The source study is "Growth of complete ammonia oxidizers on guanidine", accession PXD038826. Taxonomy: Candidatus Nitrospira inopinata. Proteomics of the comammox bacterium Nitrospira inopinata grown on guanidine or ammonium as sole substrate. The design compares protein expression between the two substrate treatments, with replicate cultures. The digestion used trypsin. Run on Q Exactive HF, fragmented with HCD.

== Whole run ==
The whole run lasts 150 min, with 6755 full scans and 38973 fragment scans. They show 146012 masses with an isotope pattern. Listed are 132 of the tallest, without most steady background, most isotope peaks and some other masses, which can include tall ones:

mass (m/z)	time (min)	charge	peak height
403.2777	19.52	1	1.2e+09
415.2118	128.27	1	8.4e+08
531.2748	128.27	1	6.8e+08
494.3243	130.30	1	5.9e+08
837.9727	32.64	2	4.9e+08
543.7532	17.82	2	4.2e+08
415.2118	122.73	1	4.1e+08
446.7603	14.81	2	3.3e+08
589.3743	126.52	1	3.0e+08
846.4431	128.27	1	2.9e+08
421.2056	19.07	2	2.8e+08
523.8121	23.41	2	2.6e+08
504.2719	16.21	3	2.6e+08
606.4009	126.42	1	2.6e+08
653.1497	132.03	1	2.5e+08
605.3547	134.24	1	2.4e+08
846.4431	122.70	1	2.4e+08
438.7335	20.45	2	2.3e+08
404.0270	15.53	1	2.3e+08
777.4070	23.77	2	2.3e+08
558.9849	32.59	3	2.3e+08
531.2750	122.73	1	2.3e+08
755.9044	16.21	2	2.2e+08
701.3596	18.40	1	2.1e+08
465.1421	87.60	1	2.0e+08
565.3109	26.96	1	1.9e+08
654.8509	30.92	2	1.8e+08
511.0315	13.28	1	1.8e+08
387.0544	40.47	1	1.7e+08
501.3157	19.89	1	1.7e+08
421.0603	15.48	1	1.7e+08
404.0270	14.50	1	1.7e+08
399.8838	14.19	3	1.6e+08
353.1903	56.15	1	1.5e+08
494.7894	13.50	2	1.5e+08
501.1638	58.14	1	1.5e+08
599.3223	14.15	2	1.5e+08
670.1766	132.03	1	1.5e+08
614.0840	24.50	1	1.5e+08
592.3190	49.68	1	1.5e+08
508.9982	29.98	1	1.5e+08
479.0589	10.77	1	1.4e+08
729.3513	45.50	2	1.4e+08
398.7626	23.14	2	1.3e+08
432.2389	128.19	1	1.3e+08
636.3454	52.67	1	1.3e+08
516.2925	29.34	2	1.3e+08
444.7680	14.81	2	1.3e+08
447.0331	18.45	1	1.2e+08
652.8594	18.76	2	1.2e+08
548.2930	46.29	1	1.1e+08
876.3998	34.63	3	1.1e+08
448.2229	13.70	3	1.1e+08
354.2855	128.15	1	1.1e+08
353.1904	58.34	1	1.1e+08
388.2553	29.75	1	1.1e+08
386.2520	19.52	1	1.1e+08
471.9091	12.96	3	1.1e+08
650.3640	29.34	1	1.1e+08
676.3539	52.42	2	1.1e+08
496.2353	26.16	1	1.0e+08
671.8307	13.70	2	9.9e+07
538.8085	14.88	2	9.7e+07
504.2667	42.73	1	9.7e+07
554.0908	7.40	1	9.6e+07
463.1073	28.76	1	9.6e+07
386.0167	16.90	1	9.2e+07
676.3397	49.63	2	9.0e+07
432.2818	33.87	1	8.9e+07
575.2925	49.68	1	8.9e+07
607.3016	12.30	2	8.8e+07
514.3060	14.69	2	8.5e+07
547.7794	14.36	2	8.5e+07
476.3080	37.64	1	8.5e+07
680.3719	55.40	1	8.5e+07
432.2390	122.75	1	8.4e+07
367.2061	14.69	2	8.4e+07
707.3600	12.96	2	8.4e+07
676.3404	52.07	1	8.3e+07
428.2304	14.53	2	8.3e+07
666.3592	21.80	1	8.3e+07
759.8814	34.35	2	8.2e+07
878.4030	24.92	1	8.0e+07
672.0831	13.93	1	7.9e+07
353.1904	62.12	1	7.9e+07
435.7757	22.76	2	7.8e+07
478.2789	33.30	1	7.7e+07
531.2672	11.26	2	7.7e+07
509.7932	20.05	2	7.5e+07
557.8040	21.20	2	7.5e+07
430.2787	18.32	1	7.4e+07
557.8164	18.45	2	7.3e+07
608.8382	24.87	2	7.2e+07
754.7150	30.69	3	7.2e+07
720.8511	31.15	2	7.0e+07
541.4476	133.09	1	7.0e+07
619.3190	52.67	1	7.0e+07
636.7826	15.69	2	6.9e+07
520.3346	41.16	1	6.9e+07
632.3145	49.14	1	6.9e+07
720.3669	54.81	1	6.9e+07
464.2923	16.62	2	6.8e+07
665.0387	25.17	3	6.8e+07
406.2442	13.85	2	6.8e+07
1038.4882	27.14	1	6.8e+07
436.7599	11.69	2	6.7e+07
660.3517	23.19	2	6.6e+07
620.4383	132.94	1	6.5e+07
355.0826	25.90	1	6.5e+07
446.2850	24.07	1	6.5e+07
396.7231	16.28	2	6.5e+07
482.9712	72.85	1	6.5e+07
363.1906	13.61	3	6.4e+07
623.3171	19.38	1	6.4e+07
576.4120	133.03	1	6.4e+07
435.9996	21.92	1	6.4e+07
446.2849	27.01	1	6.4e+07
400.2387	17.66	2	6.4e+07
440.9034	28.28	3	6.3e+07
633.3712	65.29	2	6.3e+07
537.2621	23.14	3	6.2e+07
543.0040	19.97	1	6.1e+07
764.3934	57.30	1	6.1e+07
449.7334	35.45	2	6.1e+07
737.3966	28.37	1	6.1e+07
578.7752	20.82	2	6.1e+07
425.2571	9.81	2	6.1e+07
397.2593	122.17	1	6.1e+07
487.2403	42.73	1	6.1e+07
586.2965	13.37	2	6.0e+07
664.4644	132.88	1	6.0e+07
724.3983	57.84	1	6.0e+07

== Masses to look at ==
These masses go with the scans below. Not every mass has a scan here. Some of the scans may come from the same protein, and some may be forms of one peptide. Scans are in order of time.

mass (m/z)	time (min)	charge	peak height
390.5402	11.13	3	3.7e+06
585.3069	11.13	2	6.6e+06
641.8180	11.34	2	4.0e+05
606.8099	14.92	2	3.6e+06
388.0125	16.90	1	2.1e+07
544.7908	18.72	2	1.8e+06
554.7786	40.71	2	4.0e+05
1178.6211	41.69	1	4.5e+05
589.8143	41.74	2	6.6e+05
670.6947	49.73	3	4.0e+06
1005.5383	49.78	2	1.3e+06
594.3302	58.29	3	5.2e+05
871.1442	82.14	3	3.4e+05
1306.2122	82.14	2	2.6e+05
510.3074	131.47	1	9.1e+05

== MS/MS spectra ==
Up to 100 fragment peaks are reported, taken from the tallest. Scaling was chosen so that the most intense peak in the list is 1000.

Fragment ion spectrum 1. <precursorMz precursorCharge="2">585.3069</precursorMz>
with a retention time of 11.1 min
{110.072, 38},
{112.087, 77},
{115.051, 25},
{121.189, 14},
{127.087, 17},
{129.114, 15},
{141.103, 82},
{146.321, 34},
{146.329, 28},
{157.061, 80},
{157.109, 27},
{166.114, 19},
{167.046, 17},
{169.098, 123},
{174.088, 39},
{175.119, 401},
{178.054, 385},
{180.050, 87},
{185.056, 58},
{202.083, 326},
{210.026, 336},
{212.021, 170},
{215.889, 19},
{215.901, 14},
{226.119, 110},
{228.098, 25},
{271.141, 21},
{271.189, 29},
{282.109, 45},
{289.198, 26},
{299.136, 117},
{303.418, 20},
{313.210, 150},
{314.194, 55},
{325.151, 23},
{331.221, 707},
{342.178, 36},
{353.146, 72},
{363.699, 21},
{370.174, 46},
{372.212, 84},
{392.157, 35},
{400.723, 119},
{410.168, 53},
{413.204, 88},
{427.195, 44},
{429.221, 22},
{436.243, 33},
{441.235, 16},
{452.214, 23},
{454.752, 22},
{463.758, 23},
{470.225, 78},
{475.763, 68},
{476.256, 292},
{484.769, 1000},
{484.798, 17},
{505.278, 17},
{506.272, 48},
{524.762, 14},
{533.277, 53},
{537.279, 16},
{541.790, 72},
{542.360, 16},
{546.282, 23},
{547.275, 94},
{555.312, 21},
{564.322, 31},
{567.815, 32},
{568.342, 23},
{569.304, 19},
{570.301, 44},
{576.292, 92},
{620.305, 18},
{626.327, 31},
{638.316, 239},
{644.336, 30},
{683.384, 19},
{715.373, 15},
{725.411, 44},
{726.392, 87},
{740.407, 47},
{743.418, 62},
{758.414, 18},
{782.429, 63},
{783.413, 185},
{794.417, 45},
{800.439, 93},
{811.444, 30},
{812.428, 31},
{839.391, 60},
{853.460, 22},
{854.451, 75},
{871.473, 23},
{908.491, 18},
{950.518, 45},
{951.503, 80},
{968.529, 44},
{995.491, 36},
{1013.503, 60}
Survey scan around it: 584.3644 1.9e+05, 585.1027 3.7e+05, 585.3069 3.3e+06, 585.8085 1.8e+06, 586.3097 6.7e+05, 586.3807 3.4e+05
Candidate: SNPAGPSIDRR (high)
Peak annotations:
112.087,immonium R-NH3
129.114,immonium R
141.103,int PA-CO
157.109,y1-H2O
169.098,int PA
174.088,a2
175.119,y1
185.056,b2-NH3
202.083,b2
226.119,int PAG
271.141,a3
282.109,b3-NH3
299.136,b3
313.210,y2-H2O
314.194,y2-NH3
331.221,y2
342.178,a4
353.146,b4-NH3
363.699,y6-NH3 2+
370.174,b4
372.212,y6 2+
400.723,y7 2+
410.168,b5-NH3
413.204,int PSID
427.195,b5
429.221,y3-NH3
436.243,y8 2+
475.763,y9-H2O 2+
476.256,y9-NH3 2+
484.769,y9 2+
533.277,y10-NH3 2+
541.790,y10 2+
569.304,int PSIDR
725.411,y6-H2O
726.392,y6-NH3
743.418,y6
782.429,y7-H2O
783.413,y7-NH3
800.439,y7
839.391,b9
853.460,y8-H2O
854.451,y8-NH3
871.473,y8
950.518,y9-H2O
951.503,y9-NH3
968.529,y9
995.491,b10

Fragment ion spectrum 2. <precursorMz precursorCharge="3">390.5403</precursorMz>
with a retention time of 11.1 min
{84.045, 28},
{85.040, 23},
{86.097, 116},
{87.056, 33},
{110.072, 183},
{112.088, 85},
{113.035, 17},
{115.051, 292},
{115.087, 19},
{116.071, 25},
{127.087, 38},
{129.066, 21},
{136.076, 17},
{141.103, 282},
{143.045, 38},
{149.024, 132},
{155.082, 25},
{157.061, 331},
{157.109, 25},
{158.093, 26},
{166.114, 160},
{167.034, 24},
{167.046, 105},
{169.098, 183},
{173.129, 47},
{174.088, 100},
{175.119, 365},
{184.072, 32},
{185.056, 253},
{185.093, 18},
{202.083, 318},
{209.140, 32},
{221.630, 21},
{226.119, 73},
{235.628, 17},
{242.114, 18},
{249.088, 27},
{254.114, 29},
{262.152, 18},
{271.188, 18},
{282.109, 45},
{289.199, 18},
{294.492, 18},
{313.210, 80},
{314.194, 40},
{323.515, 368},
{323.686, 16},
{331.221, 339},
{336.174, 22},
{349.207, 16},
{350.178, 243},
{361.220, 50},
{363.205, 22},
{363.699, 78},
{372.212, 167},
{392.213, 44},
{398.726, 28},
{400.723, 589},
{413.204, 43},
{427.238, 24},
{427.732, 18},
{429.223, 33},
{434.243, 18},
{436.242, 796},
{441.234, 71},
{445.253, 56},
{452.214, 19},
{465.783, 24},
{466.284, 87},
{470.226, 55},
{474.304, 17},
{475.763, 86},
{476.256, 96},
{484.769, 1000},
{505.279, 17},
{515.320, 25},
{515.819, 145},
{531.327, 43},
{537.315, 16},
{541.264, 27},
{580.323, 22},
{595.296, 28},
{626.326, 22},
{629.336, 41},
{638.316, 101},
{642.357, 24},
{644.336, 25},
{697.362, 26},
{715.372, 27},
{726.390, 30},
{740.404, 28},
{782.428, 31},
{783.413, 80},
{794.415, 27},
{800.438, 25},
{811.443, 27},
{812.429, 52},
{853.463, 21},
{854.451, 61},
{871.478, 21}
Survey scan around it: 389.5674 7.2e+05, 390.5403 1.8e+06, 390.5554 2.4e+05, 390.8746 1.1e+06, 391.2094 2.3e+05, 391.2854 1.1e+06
The same neutral mass as scan 1, at another charge and at about the same time. Shared peaks include scan 1's y1, y2, y6 2+, y7, y7 2+, y8, y8 2+ and y9 2+.
Candidate: SNPAGPSIDRR (high)
Peak annotations:
86.097,immonium L/I
87.056,immonium N
112.088,immonium R-NH3
127.087,int GP-CO
129.066,int AG
141.103,int PA-CO
155.082,int GP
157.109,y1-H2O
158.093,y1-NH3
166.114,y2 2+
169.098,int PA
174.088,a2
175.119,y1
184.072,b2-H2O
185.056,b2-NH3
185.093,int PS
202.083,b2
226.119,int PAG
242.114,int GPS
282.109,b3-NH3
313.210,y2-H2O
314.194,y2-NH3
323.515,y9 3+
323.686,y5 2+
331.221,y2
363.205,y6-H2O 2+
363.699,y6-NH3 2+
372.212,y6 2+
392.213,y7-NH3 2+
400.723,y7 2+
413.204,int PSID
427.238,y8-H2O 2+
427.732,y8-NH3 2+
429.223,y3-NH3
436.242,y8 2+
475.763,y9-H2O 2+
476.256,y9-NH3 2+
484.769,y9 2+
629.336,y5-NH3
726.390,y6-NH3
782.428,y7-H2O
783.413,y7-NH3
800.438,y7
853.463,y8-H2O
854.451,y8-NH3
871.478,y8

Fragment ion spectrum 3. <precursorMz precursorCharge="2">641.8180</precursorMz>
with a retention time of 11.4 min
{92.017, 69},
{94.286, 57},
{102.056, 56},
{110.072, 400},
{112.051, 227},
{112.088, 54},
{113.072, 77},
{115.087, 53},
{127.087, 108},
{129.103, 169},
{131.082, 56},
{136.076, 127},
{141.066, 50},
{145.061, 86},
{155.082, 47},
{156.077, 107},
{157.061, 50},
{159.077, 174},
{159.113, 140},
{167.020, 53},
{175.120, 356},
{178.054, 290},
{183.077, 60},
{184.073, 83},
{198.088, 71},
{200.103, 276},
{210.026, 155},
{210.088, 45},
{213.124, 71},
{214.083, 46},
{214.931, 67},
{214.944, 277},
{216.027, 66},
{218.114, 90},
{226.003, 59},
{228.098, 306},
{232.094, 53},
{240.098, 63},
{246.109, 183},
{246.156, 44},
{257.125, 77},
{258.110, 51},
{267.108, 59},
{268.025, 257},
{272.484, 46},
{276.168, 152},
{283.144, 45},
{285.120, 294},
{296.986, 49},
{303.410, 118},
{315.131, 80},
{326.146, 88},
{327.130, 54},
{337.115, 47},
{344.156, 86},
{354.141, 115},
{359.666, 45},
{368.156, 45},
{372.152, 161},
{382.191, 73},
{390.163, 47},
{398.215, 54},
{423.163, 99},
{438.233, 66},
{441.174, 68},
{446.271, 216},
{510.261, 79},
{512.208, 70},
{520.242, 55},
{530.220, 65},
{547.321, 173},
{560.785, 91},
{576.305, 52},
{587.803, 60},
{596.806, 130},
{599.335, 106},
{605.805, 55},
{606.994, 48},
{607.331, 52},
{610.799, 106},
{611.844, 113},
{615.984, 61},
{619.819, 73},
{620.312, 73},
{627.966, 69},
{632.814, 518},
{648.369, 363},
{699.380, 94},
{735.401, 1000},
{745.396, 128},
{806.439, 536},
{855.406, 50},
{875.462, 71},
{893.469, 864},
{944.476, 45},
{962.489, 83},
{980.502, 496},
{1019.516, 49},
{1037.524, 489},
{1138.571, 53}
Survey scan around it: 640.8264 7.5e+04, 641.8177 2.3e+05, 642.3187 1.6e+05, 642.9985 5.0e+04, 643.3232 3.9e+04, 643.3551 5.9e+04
Candidate: SGTGSSASTTGITR (high)
Peak annotations:
112.088,immonium R-NH3
131.082,int GT-CO
141.066,int GT-H2O
145.061,b2
159.077,int GT
175.120,y1
214.083,int GSS-H2O
218.114,a3
228.098,b3-H2O
232.094,int GSS
246.109,b3
276.168,y2
285.120,b4-H2O
372.152,b5-H2O
390.163,b5
438.233,y9-H2O 2+
446.271,y4
510.261,y11-H2O 2+
530.220,b7-H2O
547.321,y5
560.785,y12-H2O 2+
632.814,p-H2O 2+
648.369,y6
735.401,y7
806.439,y8
875.462,y9-H2O
893.469,y9
962.489,y10-H2O
980.502,y10
1019.516,y11-H2O
1037.524,y11
1138.571,y12

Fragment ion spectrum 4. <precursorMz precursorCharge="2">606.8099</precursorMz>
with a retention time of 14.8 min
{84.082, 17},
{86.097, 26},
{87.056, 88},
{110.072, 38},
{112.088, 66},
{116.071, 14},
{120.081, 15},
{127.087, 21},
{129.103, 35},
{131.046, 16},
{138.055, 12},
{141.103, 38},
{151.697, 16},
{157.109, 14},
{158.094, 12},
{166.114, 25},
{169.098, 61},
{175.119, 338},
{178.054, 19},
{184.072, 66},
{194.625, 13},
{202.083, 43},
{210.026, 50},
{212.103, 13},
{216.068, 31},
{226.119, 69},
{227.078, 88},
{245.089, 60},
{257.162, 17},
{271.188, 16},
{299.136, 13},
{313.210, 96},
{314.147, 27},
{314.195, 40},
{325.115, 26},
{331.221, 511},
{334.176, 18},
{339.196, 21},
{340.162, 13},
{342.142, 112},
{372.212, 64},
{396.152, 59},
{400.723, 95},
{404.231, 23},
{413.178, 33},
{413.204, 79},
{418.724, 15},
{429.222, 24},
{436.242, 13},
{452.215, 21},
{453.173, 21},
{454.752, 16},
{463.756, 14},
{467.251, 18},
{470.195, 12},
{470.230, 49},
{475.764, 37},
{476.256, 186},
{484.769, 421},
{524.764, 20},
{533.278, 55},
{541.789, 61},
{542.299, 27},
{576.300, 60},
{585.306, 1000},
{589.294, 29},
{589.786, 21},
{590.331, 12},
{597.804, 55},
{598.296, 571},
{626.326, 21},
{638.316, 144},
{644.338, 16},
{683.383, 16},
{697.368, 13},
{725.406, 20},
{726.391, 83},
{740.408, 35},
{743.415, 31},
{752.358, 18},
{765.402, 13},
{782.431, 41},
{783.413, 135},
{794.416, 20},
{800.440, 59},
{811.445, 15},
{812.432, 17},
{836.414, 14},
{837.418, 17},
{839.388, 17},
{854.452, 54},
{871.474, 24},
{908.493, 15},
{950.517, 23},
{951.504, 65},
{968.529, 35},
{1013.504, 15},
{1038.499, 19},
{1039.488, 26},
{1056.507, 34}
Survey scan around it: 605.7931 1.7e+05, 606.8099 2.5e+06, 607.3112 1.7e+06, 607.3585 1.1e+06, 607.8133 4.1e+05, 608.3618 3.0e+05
Compared with scan 1, this peptide measures about 43.01 Da heavier. The peaks in common include that scan's y6 2+, y7, y7 2+, y8, y8 2+, y9, y9 2+ and y10 2+. Shifted by that mass: scan 1's b2 to 245.089, b3 to 342.142, b4 to 413.178, b10 to 1038.499.
Candidate: (+43.01)-SNPAGPSIDRR (fairly high)
Peak annotations:
86.097,immonium L/I
87.056,immonium N
112.088,immonium R-NH3
131.046,b1
141.103,int PA-CO
157.109,y1-H2O
158.094,y1-NH3
169.098,int PA
175.119,y1
212.103,int NP
226.119,int PAG
227.078,b2-H2O
245.089,b2
313.210,y2-H2O
314.147,a3
314.195,y2-NH3
325.115,b3-NH3
331.221,y2
340.162,int NPAG
342.142,b3
372.212,y6 2+
396.152,b4-NH3
400.723,y7 2+
413.178,b4
413.204,int PSID
429.222,y3-NH3
436.242,y8 2+
453.173,b5-NH3
475.764,y9-H2O 2+
476.256,y9-NH3 2+
484.769,y9 2+
533.278,y10-NH3 2+
541.789,y10 2+
597.804,p-H2O 2+
598.296,p-NH3 2+
725.406,y6-H2O
726.391,y6-NH3
743.415,y6
782.431,y7-H2O
783.413,y7-NH3
800.440,y7
854.452,y8-NH3
871.474,y8
950.517,y9-H2O
951.504,y9-NH3
968.529,y9
1038.499,b10

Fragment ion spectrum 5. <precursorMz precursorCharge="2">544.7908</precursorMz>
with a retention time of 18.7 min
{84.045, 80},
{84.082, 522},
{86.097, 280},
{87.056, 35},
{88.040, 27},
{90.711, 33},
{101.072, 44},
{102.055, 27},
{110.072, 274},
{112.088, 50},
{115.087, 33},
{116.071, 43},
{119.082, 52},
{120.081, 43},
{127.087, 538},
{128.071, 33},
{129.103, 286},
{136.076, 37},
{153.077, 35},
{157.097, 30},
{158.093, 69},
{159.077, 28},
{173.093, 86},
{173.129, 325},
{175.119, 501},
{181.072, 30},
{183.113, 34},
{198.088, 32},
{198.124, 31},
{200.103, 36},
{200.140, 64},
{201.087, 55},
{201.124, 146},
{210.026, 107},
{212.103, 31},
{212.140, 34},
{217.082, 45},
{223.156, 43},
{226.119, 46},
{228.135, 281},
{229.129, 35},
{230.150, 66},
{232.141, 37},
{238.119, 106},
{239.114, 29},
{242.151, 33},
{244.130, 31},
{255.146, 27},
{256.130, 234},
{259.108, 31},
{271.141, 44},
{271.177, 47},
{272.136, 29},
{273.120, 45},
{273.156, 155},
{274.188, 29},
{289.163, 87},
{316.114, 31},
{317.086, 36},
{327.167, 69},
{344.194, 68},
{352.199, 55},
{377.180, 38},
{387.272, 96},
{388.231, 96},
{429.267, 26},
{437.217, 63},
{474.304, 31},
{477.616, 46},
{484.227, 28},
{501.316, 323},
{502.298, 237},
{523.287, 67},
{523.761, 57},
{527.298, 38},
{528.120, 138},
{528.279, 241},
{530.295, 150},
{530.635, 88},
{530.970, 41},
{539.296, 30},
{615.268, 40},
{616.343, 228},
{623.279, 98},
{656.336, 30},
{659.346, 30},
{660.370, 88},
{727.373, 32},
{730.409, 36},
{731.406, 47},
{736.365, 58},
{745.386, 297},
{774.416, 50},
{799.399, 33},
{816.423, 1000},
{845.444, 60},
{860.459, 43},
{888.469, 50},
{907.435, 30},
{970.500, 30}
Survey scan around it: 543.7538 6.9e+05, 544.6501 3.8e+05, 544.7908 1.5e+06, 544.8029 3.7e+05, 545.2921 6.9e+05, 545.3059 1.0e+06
Candidate: TK(+43.01)AEDLVNR (fairly high)
Peak annotations:
84.045,immonium E-H2O
86.097,immonium L/I
87.056,immonium N
88.040,immonium D
102.055,immonium E
112.088,immonium R-NH3
158.093,y1-NH3
175.119,y1
255.146,b2-H2O
256.130,b2-NH3
272.136,y2-NH3
273.156,b2
289.163,y2
316.114,int AED
327.167,b3-NH3
344.194,b3
388.231,y3
501.316,y4
616.343,y5
727.373,y6-H2O
745.386,y6
799.399,y7-NH3
816.423,y7
970.500,y8-NH3

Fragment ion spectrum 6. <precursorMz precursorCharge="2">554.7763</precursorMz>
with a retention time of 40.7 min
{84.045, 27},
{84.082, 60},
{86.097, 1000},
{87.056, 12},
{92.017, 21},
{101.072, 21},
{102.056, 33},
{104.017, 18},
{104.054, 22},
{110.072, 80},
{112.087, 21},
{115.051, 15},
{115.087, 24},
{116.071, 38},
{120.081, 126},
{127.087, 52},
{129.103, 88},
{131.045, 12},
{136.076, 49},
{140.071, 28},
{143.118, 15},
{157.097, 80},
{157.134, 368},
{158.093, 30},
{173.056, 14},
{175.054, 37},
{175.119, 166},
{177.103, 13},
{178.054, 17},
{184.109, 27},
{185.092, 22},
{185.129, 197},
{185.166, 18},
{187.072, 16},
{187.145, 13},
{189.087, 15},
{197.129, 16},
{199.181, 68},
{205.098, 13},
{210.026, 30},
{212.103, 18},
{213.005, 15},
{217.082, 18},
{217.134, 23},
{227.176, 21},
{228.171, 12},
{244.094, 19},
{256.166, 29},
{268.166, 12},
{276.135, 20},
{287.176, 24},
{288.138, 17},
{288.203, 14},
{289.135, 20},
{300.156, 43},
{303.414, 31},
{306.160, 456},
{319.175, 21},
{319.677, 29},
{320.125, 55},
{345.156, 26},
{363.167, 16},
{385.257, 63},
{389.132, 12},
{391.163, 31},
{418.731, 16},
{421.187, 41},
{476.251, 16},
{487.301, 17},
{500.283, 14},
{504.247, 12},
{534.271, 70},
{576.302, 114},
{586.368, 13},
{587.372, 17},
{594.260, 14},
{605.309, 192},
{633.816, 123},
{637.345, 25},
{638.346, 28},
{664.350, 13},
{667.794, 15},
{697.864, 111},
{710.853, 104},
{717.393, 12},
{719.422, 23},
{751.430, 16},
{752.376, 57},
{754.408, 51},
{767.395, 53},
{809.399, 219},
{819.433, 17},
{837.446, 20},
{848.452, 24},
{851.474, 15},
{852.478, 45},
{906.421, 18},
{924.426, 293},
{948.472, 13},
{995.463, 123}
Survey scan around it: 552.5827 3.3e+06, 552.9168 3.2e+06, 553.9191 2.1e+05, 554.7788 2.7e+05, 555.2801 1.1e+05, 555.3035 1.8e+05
Candidate: LADGFALDMR (high)
Peak annotations:
86.097,immonium L/I
104.054,immonium M
112.087,immonium R-NH3
120.081,immonium F
157.134,a2
158.093,y1-NH3
173.056,int DG
175.119,y1
177.103,int GF-CO
185.129,b2
187.072,int AD
205.098,int GF
244.094,int ADG
276.135,int GFA
289.135,y2-NH3
300.156,b3
306.160,y2
320.125,int DGF
391.163,int ADGF
421.187,y3
476.251,a5
504.247,b5
534.271,y4
605.309,y5
752.376,y6
809.399,y7
906.421,y8-H2O
924.426,y8
995.463,y9

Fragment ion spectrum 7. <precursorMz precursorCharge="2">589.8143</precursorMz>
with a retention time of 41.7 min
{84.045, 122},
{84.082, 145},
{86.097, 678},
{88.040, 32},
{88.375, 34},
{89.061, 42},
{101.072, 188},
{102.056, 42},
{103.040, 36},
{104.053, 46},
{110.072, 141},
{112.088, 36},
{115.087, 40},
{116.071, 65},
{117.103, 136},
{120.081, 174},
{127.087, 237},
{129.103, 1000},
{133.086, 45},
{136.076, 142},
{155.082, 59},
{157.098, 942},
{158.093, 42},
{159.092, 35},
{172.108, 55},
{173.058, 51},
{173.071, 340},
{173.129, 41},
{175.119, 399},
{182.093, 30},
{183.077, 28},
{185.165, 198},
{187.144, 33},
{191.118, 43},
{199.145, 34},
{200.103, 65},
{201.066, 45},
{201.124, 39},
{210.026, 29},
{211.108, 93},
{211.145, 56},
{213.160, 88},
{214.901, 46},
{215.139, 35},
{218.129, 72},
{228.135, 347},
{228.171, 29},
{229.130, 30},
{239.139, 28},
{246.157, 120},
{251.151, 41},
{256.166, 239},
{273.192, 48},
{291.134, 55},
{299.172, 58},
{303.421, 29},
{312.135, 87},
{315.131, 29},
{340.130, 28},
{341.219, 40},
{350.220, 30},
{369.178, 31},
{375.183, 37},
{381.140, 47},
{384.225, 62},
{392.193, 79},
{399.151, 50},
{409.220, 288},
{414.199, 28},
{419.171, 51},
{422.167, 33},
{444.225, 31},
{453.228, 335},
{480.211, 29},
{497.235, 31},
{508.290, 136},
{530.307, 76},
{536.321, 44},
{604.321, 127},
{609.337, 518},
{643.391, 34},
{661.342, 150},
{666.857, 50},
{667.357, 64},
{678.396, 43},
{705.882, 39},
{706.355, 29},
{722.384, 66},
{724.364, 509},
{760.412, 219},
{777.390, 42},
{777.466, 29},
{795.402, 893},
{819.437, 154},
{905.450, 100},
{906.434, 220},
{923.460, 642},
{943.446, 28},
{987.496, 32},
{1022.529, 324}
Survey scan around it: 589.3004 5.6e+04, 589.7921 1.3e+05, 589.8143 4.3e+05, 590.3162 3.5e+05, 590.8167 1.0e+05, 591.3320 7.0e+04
Candidate: (+43.01)-IVQADTVYAR (fairly high)
Peak annotations:
84.045,immonium Q-NH3
86.097,immonium L/I
88.040,immonium D
101.072,immonium Q
112.088,immonium R-NH3
129.103,a1
136.076,immonium Y
157.098,b1
158.093,y1-NH3
172.108,int QA-CO
173.129,int TV-CO
175.119,y1
200.103,int QA
201.124,int TV
228.135,int VQ
228.171,a2
229.130,y2-NH3
246.157,y2
256.166,b2
299.172,int VQA
315.131,int QAD
384.225,b3
392.193,y3-NH3
409.220,y3
414.199,int VQAD
453.228,y8-H2O 2+
508.290,y4
609.337,y5
706.355,y6-H2O
724.364,y6
777.390,y7-H2O
795.402,y7
905.450,y8-H2O
906.434,y8-NH3
923.460,y8
1022.529,y9

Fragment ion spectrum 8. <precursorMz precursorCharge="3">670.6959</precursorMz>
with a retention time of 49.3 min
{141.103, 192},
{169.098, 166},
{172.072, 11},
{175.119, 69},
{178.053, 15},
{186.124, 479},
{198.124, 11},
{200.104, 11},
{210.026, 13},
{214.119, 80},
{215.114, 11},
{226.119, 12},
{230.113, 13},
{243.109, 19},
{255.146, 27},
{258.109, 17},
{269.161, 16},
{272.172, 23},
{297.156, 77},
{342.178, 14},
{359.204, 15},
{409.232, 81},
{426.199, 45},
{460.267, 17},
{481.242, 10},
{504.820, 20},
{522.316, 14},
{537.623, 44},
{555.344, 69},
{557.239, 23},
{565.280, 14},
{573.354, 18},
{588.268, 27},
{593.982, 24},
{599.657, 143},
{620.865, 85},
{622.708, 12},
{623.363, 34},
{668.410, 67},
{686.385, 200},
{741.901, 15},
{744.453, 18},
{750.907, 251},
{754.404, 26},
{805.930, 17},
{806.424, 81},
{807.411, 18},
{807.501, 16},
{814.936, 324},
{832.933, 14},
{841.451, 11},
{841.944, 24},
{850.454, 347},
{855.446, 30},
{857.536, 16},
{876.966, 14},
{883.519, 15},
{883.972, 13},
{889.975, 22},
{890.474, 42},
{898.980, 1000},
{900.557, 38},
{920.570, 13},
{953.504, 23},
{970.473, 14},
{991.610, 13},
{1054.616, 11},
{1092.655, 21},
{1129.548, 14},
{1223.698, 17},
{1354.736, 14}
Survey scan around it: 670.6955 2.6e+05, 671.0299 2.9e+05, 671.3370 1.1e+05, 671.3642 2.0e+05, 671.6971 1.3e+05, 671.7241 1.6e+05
Candidate: NVPAQEMMTALRPVLSPR (high)
Peak annotations:
141.103,int PA-CO
169.098,int PA
175.119,y1
186.124,a2
200.104,int AQ
214.119,b2
230.113,int QE-CO
255.146,y2-NH3
258.109,int QE
272.172,y2
297.156,int PAQ
342.178,y3-NH3
359.204,y3
426.199,int PAQE
504.820,y9 2+
555.344,y10 2+
557.239,int PAQEM
599.657,y16 3+
620.865,y11 2+
668.410,y6
686.385,y12 2+
741.901,y13-H2O 2+
750.907,y13 2+
805.930,y14-H2O 2+
806.424,y14-NH3 2+
814.936,y14 2+
841.451,y15-H2O 2+
841.944,y15-NH3 2+
850.454,y15 2+
889.975,y16-H2O 2+
890.474,y16-NH3 2+
898.980,y16 2+
920.570,y8-NH3
991.610,y9-NH3
1092.655,y10-NH3
1223.698,y11-NH3
1354.736,y12-NH3

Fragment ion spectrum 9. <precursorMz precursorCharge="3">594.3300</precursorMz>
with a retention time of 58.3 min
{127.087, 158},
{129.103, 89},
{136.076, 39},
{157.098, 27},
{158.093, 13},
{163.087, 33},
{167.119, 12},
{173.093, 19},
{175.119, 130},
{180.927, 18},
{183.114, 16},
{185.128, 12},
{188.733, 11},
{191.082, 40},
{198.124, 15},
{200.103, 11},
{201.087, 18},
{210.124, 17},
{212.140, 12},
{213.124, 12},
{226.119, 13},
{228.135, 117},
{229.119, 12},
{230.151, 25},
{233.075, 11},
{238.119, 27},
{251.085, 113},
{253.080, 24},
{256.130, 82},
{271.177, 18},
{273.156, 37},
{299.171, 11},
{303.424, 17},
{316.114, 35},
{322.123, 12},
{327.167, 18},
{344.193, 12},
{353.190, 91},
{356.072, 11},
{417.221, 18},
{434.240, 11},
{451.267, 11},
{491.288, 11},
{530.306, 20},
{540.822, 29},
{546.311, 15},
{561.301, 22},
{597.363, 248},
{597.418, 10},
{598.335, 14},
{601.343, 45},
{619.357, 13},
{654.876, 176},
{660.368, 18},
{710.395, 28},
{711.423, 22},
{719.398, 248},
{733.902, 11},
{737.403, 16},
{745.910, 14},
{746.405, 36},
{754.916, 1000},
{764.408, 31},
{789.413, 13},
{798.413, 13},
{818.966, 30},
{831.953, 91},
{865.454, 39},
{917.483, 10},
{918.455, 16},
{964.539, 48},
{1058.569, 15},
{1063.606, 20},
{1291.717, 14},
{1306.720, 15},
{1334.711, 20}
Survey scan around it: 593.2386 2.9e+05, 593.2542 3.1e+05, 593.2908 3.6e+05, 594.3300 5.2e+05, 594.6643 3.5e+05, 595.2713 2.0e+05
Relative to scan 5, this peptide measures about 692.40 Da heavier. The peaks in common include that scan's b2, b3 and y1.
Candidate: TK(+43.01)AEDLVNRLFYLR (medium); else (+43.01)-TKAEDLVNRLFYLR (very low)
The peaks do not settle the modification site.
Peak annotations, taking the likeliest candidate:
136.076,immonium Y
158.093,y1-NH3
173.093,int AE-CO
175.119,y1
201.087,int AE
229.119,int DL
256.130,b2-NH3
271.177,y2-NH3
273.156,b2
316.114,int AED
327.167,b3-NH3
344.193,b3
434.240,y3-NH3
451.267,y3
491.288,y7 2+
540.822,y8 2+
597.363,y9 2+
598.335,y4
654.876,y10 2+
710.395,y11-H2O 2+
711.423,y5
719.398,y11 2+
745.910,y12-H2O 2+
746.405,y12-NH3 2+
754.916,y12 2+
831.953,y13-NH3 2+
964.539,y7-NH3
1063.606,y8-NH3
1291.717,y10-NH3

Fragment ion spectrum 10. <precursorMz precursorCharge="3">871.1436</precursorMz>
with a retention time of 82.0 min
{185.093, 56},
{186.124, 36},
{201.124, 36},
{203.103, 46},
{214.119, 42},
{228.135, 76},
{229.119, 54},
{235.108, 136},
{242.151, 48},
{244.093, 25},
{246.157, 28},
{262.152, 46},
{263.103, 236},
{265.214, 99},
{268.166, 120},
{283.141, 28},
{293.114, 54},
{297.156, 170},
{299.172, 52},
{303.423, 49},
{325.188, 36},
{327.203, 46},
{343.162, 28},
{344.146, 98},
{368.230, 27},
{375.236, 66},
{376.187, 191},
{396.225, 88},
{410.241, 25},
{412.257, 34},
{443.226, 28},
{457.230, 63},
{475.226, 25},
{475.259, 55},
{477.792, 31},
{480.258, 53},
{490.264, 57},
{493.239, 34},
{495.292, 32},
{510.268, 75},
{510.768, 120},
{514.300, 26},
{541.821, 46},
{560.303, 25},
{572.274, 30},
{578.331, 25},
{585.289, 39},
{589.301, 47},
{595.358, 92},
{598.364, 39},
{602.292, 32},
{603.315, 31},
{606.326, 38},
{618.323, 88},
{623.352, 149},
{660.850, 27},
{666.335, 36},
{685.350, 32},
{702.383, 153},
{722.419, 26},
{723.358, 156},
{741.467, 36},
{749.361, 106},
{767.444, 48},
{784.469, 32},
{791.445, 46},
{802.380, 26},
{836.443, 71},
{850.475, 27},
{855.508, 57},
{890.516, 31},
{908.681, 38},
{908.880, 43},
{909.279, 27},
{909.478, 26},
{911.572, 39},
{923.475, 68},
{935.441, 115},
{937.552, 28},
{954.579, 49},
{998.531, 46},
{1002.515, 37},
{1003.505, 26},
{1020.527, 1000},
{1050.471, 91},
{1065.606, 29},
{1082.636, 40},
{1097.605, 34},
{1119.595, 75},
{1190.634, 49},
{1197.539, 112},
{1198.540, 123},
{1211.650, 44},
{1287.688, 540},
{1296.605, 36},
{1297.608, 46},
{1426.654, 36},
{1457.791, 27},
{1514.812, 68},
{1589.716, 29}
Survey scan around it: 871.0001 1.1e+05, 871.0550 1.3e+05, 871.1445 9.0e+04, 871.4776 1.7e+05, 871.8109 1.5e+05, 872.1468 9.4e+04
Candidate: DFLVNLPAQVGGLPAVPSIGWTFGR (high)
Peak annotations:
185.093,int PS
186.124,int VN-CO
201.124,int SI
214.119,int VN
228.135,int NL
235.108,a2
263.103,b2
268.166,int GLP
297.156,int PAQ
299.172,int AQV
325.188,int NLP
327.203,int LVN
376.187,b3
396.225,int NLPA
410.241,int LPAQ
475.259,b4
480.258,y4
510.268,int PAQVGG
510.768,y9 2+
560.303,y10 2+
572.274,b5-NH3
589.301,b5
666.335,y5
685.350,b6-NH3
702.383,b6
723.358,y6
836.443,y7
923.475,y8
998.531,b9
1002.515,y9-H2O
1003.505,y9-NH3
1020.527,y9
1097.605,b10
1119.595,y10
1190.634,y11
1211.650,b12
1287.688,y12
1457.791,y14
1514.812,y15

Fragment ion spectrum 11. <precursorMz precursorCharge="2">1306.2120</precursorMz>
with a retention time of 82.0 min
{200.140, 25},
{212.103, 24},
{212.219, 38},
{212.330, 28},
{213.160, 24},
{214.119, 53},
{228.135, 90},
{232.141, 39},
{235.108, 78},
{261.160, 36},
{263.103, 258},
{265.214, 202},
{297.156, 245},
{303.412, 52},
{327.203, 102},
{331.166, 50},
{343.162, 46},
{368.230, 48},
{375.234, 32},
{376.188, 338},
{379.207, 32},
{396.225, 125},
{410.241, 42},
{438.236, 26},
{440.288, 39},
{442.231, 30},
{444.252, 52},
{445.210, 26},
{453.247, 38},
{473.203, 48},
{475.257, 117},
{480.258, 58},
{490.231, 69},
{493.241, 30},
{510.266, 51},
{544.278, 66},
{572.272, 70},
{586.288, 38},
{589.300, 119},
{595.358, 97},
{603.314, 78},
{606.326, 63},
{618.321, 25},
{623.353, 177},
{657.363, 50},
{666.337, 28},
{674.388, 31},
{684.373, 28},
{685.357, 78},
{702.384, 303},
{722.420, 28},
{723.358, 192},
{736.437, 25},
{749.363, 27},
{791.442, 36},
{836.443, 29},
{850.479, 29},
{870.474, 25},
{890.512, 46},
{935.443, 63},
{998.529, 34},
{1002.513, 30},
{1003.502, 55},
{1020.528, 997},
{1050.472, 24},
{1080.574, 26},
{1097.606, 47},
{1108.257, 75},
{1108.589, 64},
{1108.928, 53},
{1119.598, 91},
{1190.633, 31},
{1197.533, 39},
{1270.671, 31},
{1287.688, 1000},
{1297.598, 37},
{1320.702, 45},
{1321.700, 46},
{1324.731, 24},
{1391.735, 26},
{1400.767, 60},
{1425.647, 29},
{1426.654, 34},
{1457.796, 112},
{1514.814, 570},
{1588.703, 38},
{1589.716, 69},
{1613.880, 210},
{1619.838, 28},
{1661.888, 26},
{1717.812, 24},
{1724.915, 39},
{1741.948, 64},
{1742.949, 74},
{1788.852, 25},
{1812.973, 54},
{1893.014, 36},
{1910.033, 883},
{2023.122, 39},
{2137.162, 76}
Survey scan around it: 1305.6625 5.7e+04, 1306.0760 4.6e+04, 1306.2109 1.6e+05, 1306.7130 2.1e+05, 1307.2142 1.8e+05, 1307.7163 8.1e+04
Same neutral mass as scan 10, at another charge and at about the same time. Recurring here: scan 10's y6, y7, y9, y10, y11, y12, y14 and y15.
Candidate: DFLVNLPAQVGGLPAVPSIGWTFGR (high)
Peak annotations:
200.140,int NL-CO
213.160,int LV
214.119,int VN
228.135,int NL
232.141,y2
235.108,a2
261.160,int FL
263.103,b2
297.156,int PAQ
327.203,int LVN
376.188,b3
379.207,y3
396.225,int NLPA
410.241,int LPAQ
440.288,int LVNL
453.247,int PAQVG
475.257,b4
480.258,y4
510.266,int PAQVGG
572.272,b5-NH3
589.300,b5
666.337,y5
674.388,a6
684.373,b6-H2O
685.357,b6-NH3
702.384,b6
723.358,y6
836.443,y7
870.474,b8
998.529,b9
1002.513,y9-H2O
1003.502,y9-NH3
1020.528,y9
1080.574,b10-NH3
1097.606,b10
1119.598,y10
1190.633,y11
1270.671,y12-NH3
1287.688,y12
1324.731,b13
1400.767,y13
1457.796,y14
1514.814,y15
1613.880,y16
1724.915,y17-NH3
1741.948,y17
1742.949,y17 M+1
1812.973,y18
1893.014,y19-NH3
1910.033,y19
2023.122,y20
2137.162,y21

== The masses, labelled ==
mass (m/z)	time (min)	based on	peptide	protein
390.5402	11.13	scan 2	SNPAGPSIDRR	Putative Type IV pili biogenesis protein PilQ (A0A0S4KWF1)
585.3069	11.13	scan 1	SNPAGPSIDRR	Putative Type IV pili biogenesis protein PilQ (A0A0S4KWF1)
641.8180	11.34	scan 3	SGTGSSASTTGITR	Putative Type IV pili biogenesis protein PilQ (A0A0S4KWF1)
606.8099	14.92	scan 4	(+43.01)-SNPAGPSIDRR	Putative Type IV pili biogenesis protein PilQ (A0A0S4KWF1)
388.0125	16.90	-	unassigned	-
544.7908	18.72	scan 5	TK(+43.01)AEDLVNR	Putative Type IV pili biogenesis protein PilQ (A0A0S4KWF1)
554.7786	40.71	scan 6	LADGFALDMR	Putative Type IV pili biogenesis protein PilQ (A0A0S4KWF1)
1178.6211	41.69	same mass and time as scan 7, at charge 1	(+43.01)-IVQADTVYAR	Putative Type IV pili biogenesis protein PilQ (A0A0S4KWF1)
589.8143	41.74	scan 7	(+43.01)-IVQADTVYAR	Putative Type IV pili biogenesis protein PilQ (A0A0S4KWF1)
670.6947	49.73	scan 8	NVPAQEMMTALRPVLSPR	Putative Type IV pili biogenesis protein PilQ (A0A0S4KWF1)
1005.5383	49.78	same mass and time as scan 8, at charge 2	NVPAQEMMTALRPVLSPR	Putative Type IV pili biogenesis protein PilQ (A0A0S4KWF1)
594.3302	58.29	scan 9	TK(+43.01)AEDLVNRLFYLR (site uncertain)	Putative Type IV pili biogenesis protein PilQ (A0A0S4KWF1)
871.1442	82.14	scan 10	DFLVNLPAQVGGLPAVPSIGWTFGR	Putative Type IV pili biogenesis protein PilQ (A0A0S4KWF1)
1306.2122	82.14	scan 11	DFLVNLPAQVGGLPAVPSIGWTFGR	Putative Type IV pili biogenesis protein PilQ (A0A0S4KWF1)
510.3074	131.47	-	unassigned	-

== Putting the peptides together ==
- Scans 1, 2, 3, 4, 5, 6, 7, 8, 9, 10 and 11: 8 peptides of Putative Type IV pili biogenesis protein PilQ (NITINOP_1772, A0A0S4KWF1, Candidatus Nitrospira). These scans cover residues 348-379, 423-432, 464-512 and 600-610 of its 677 residues.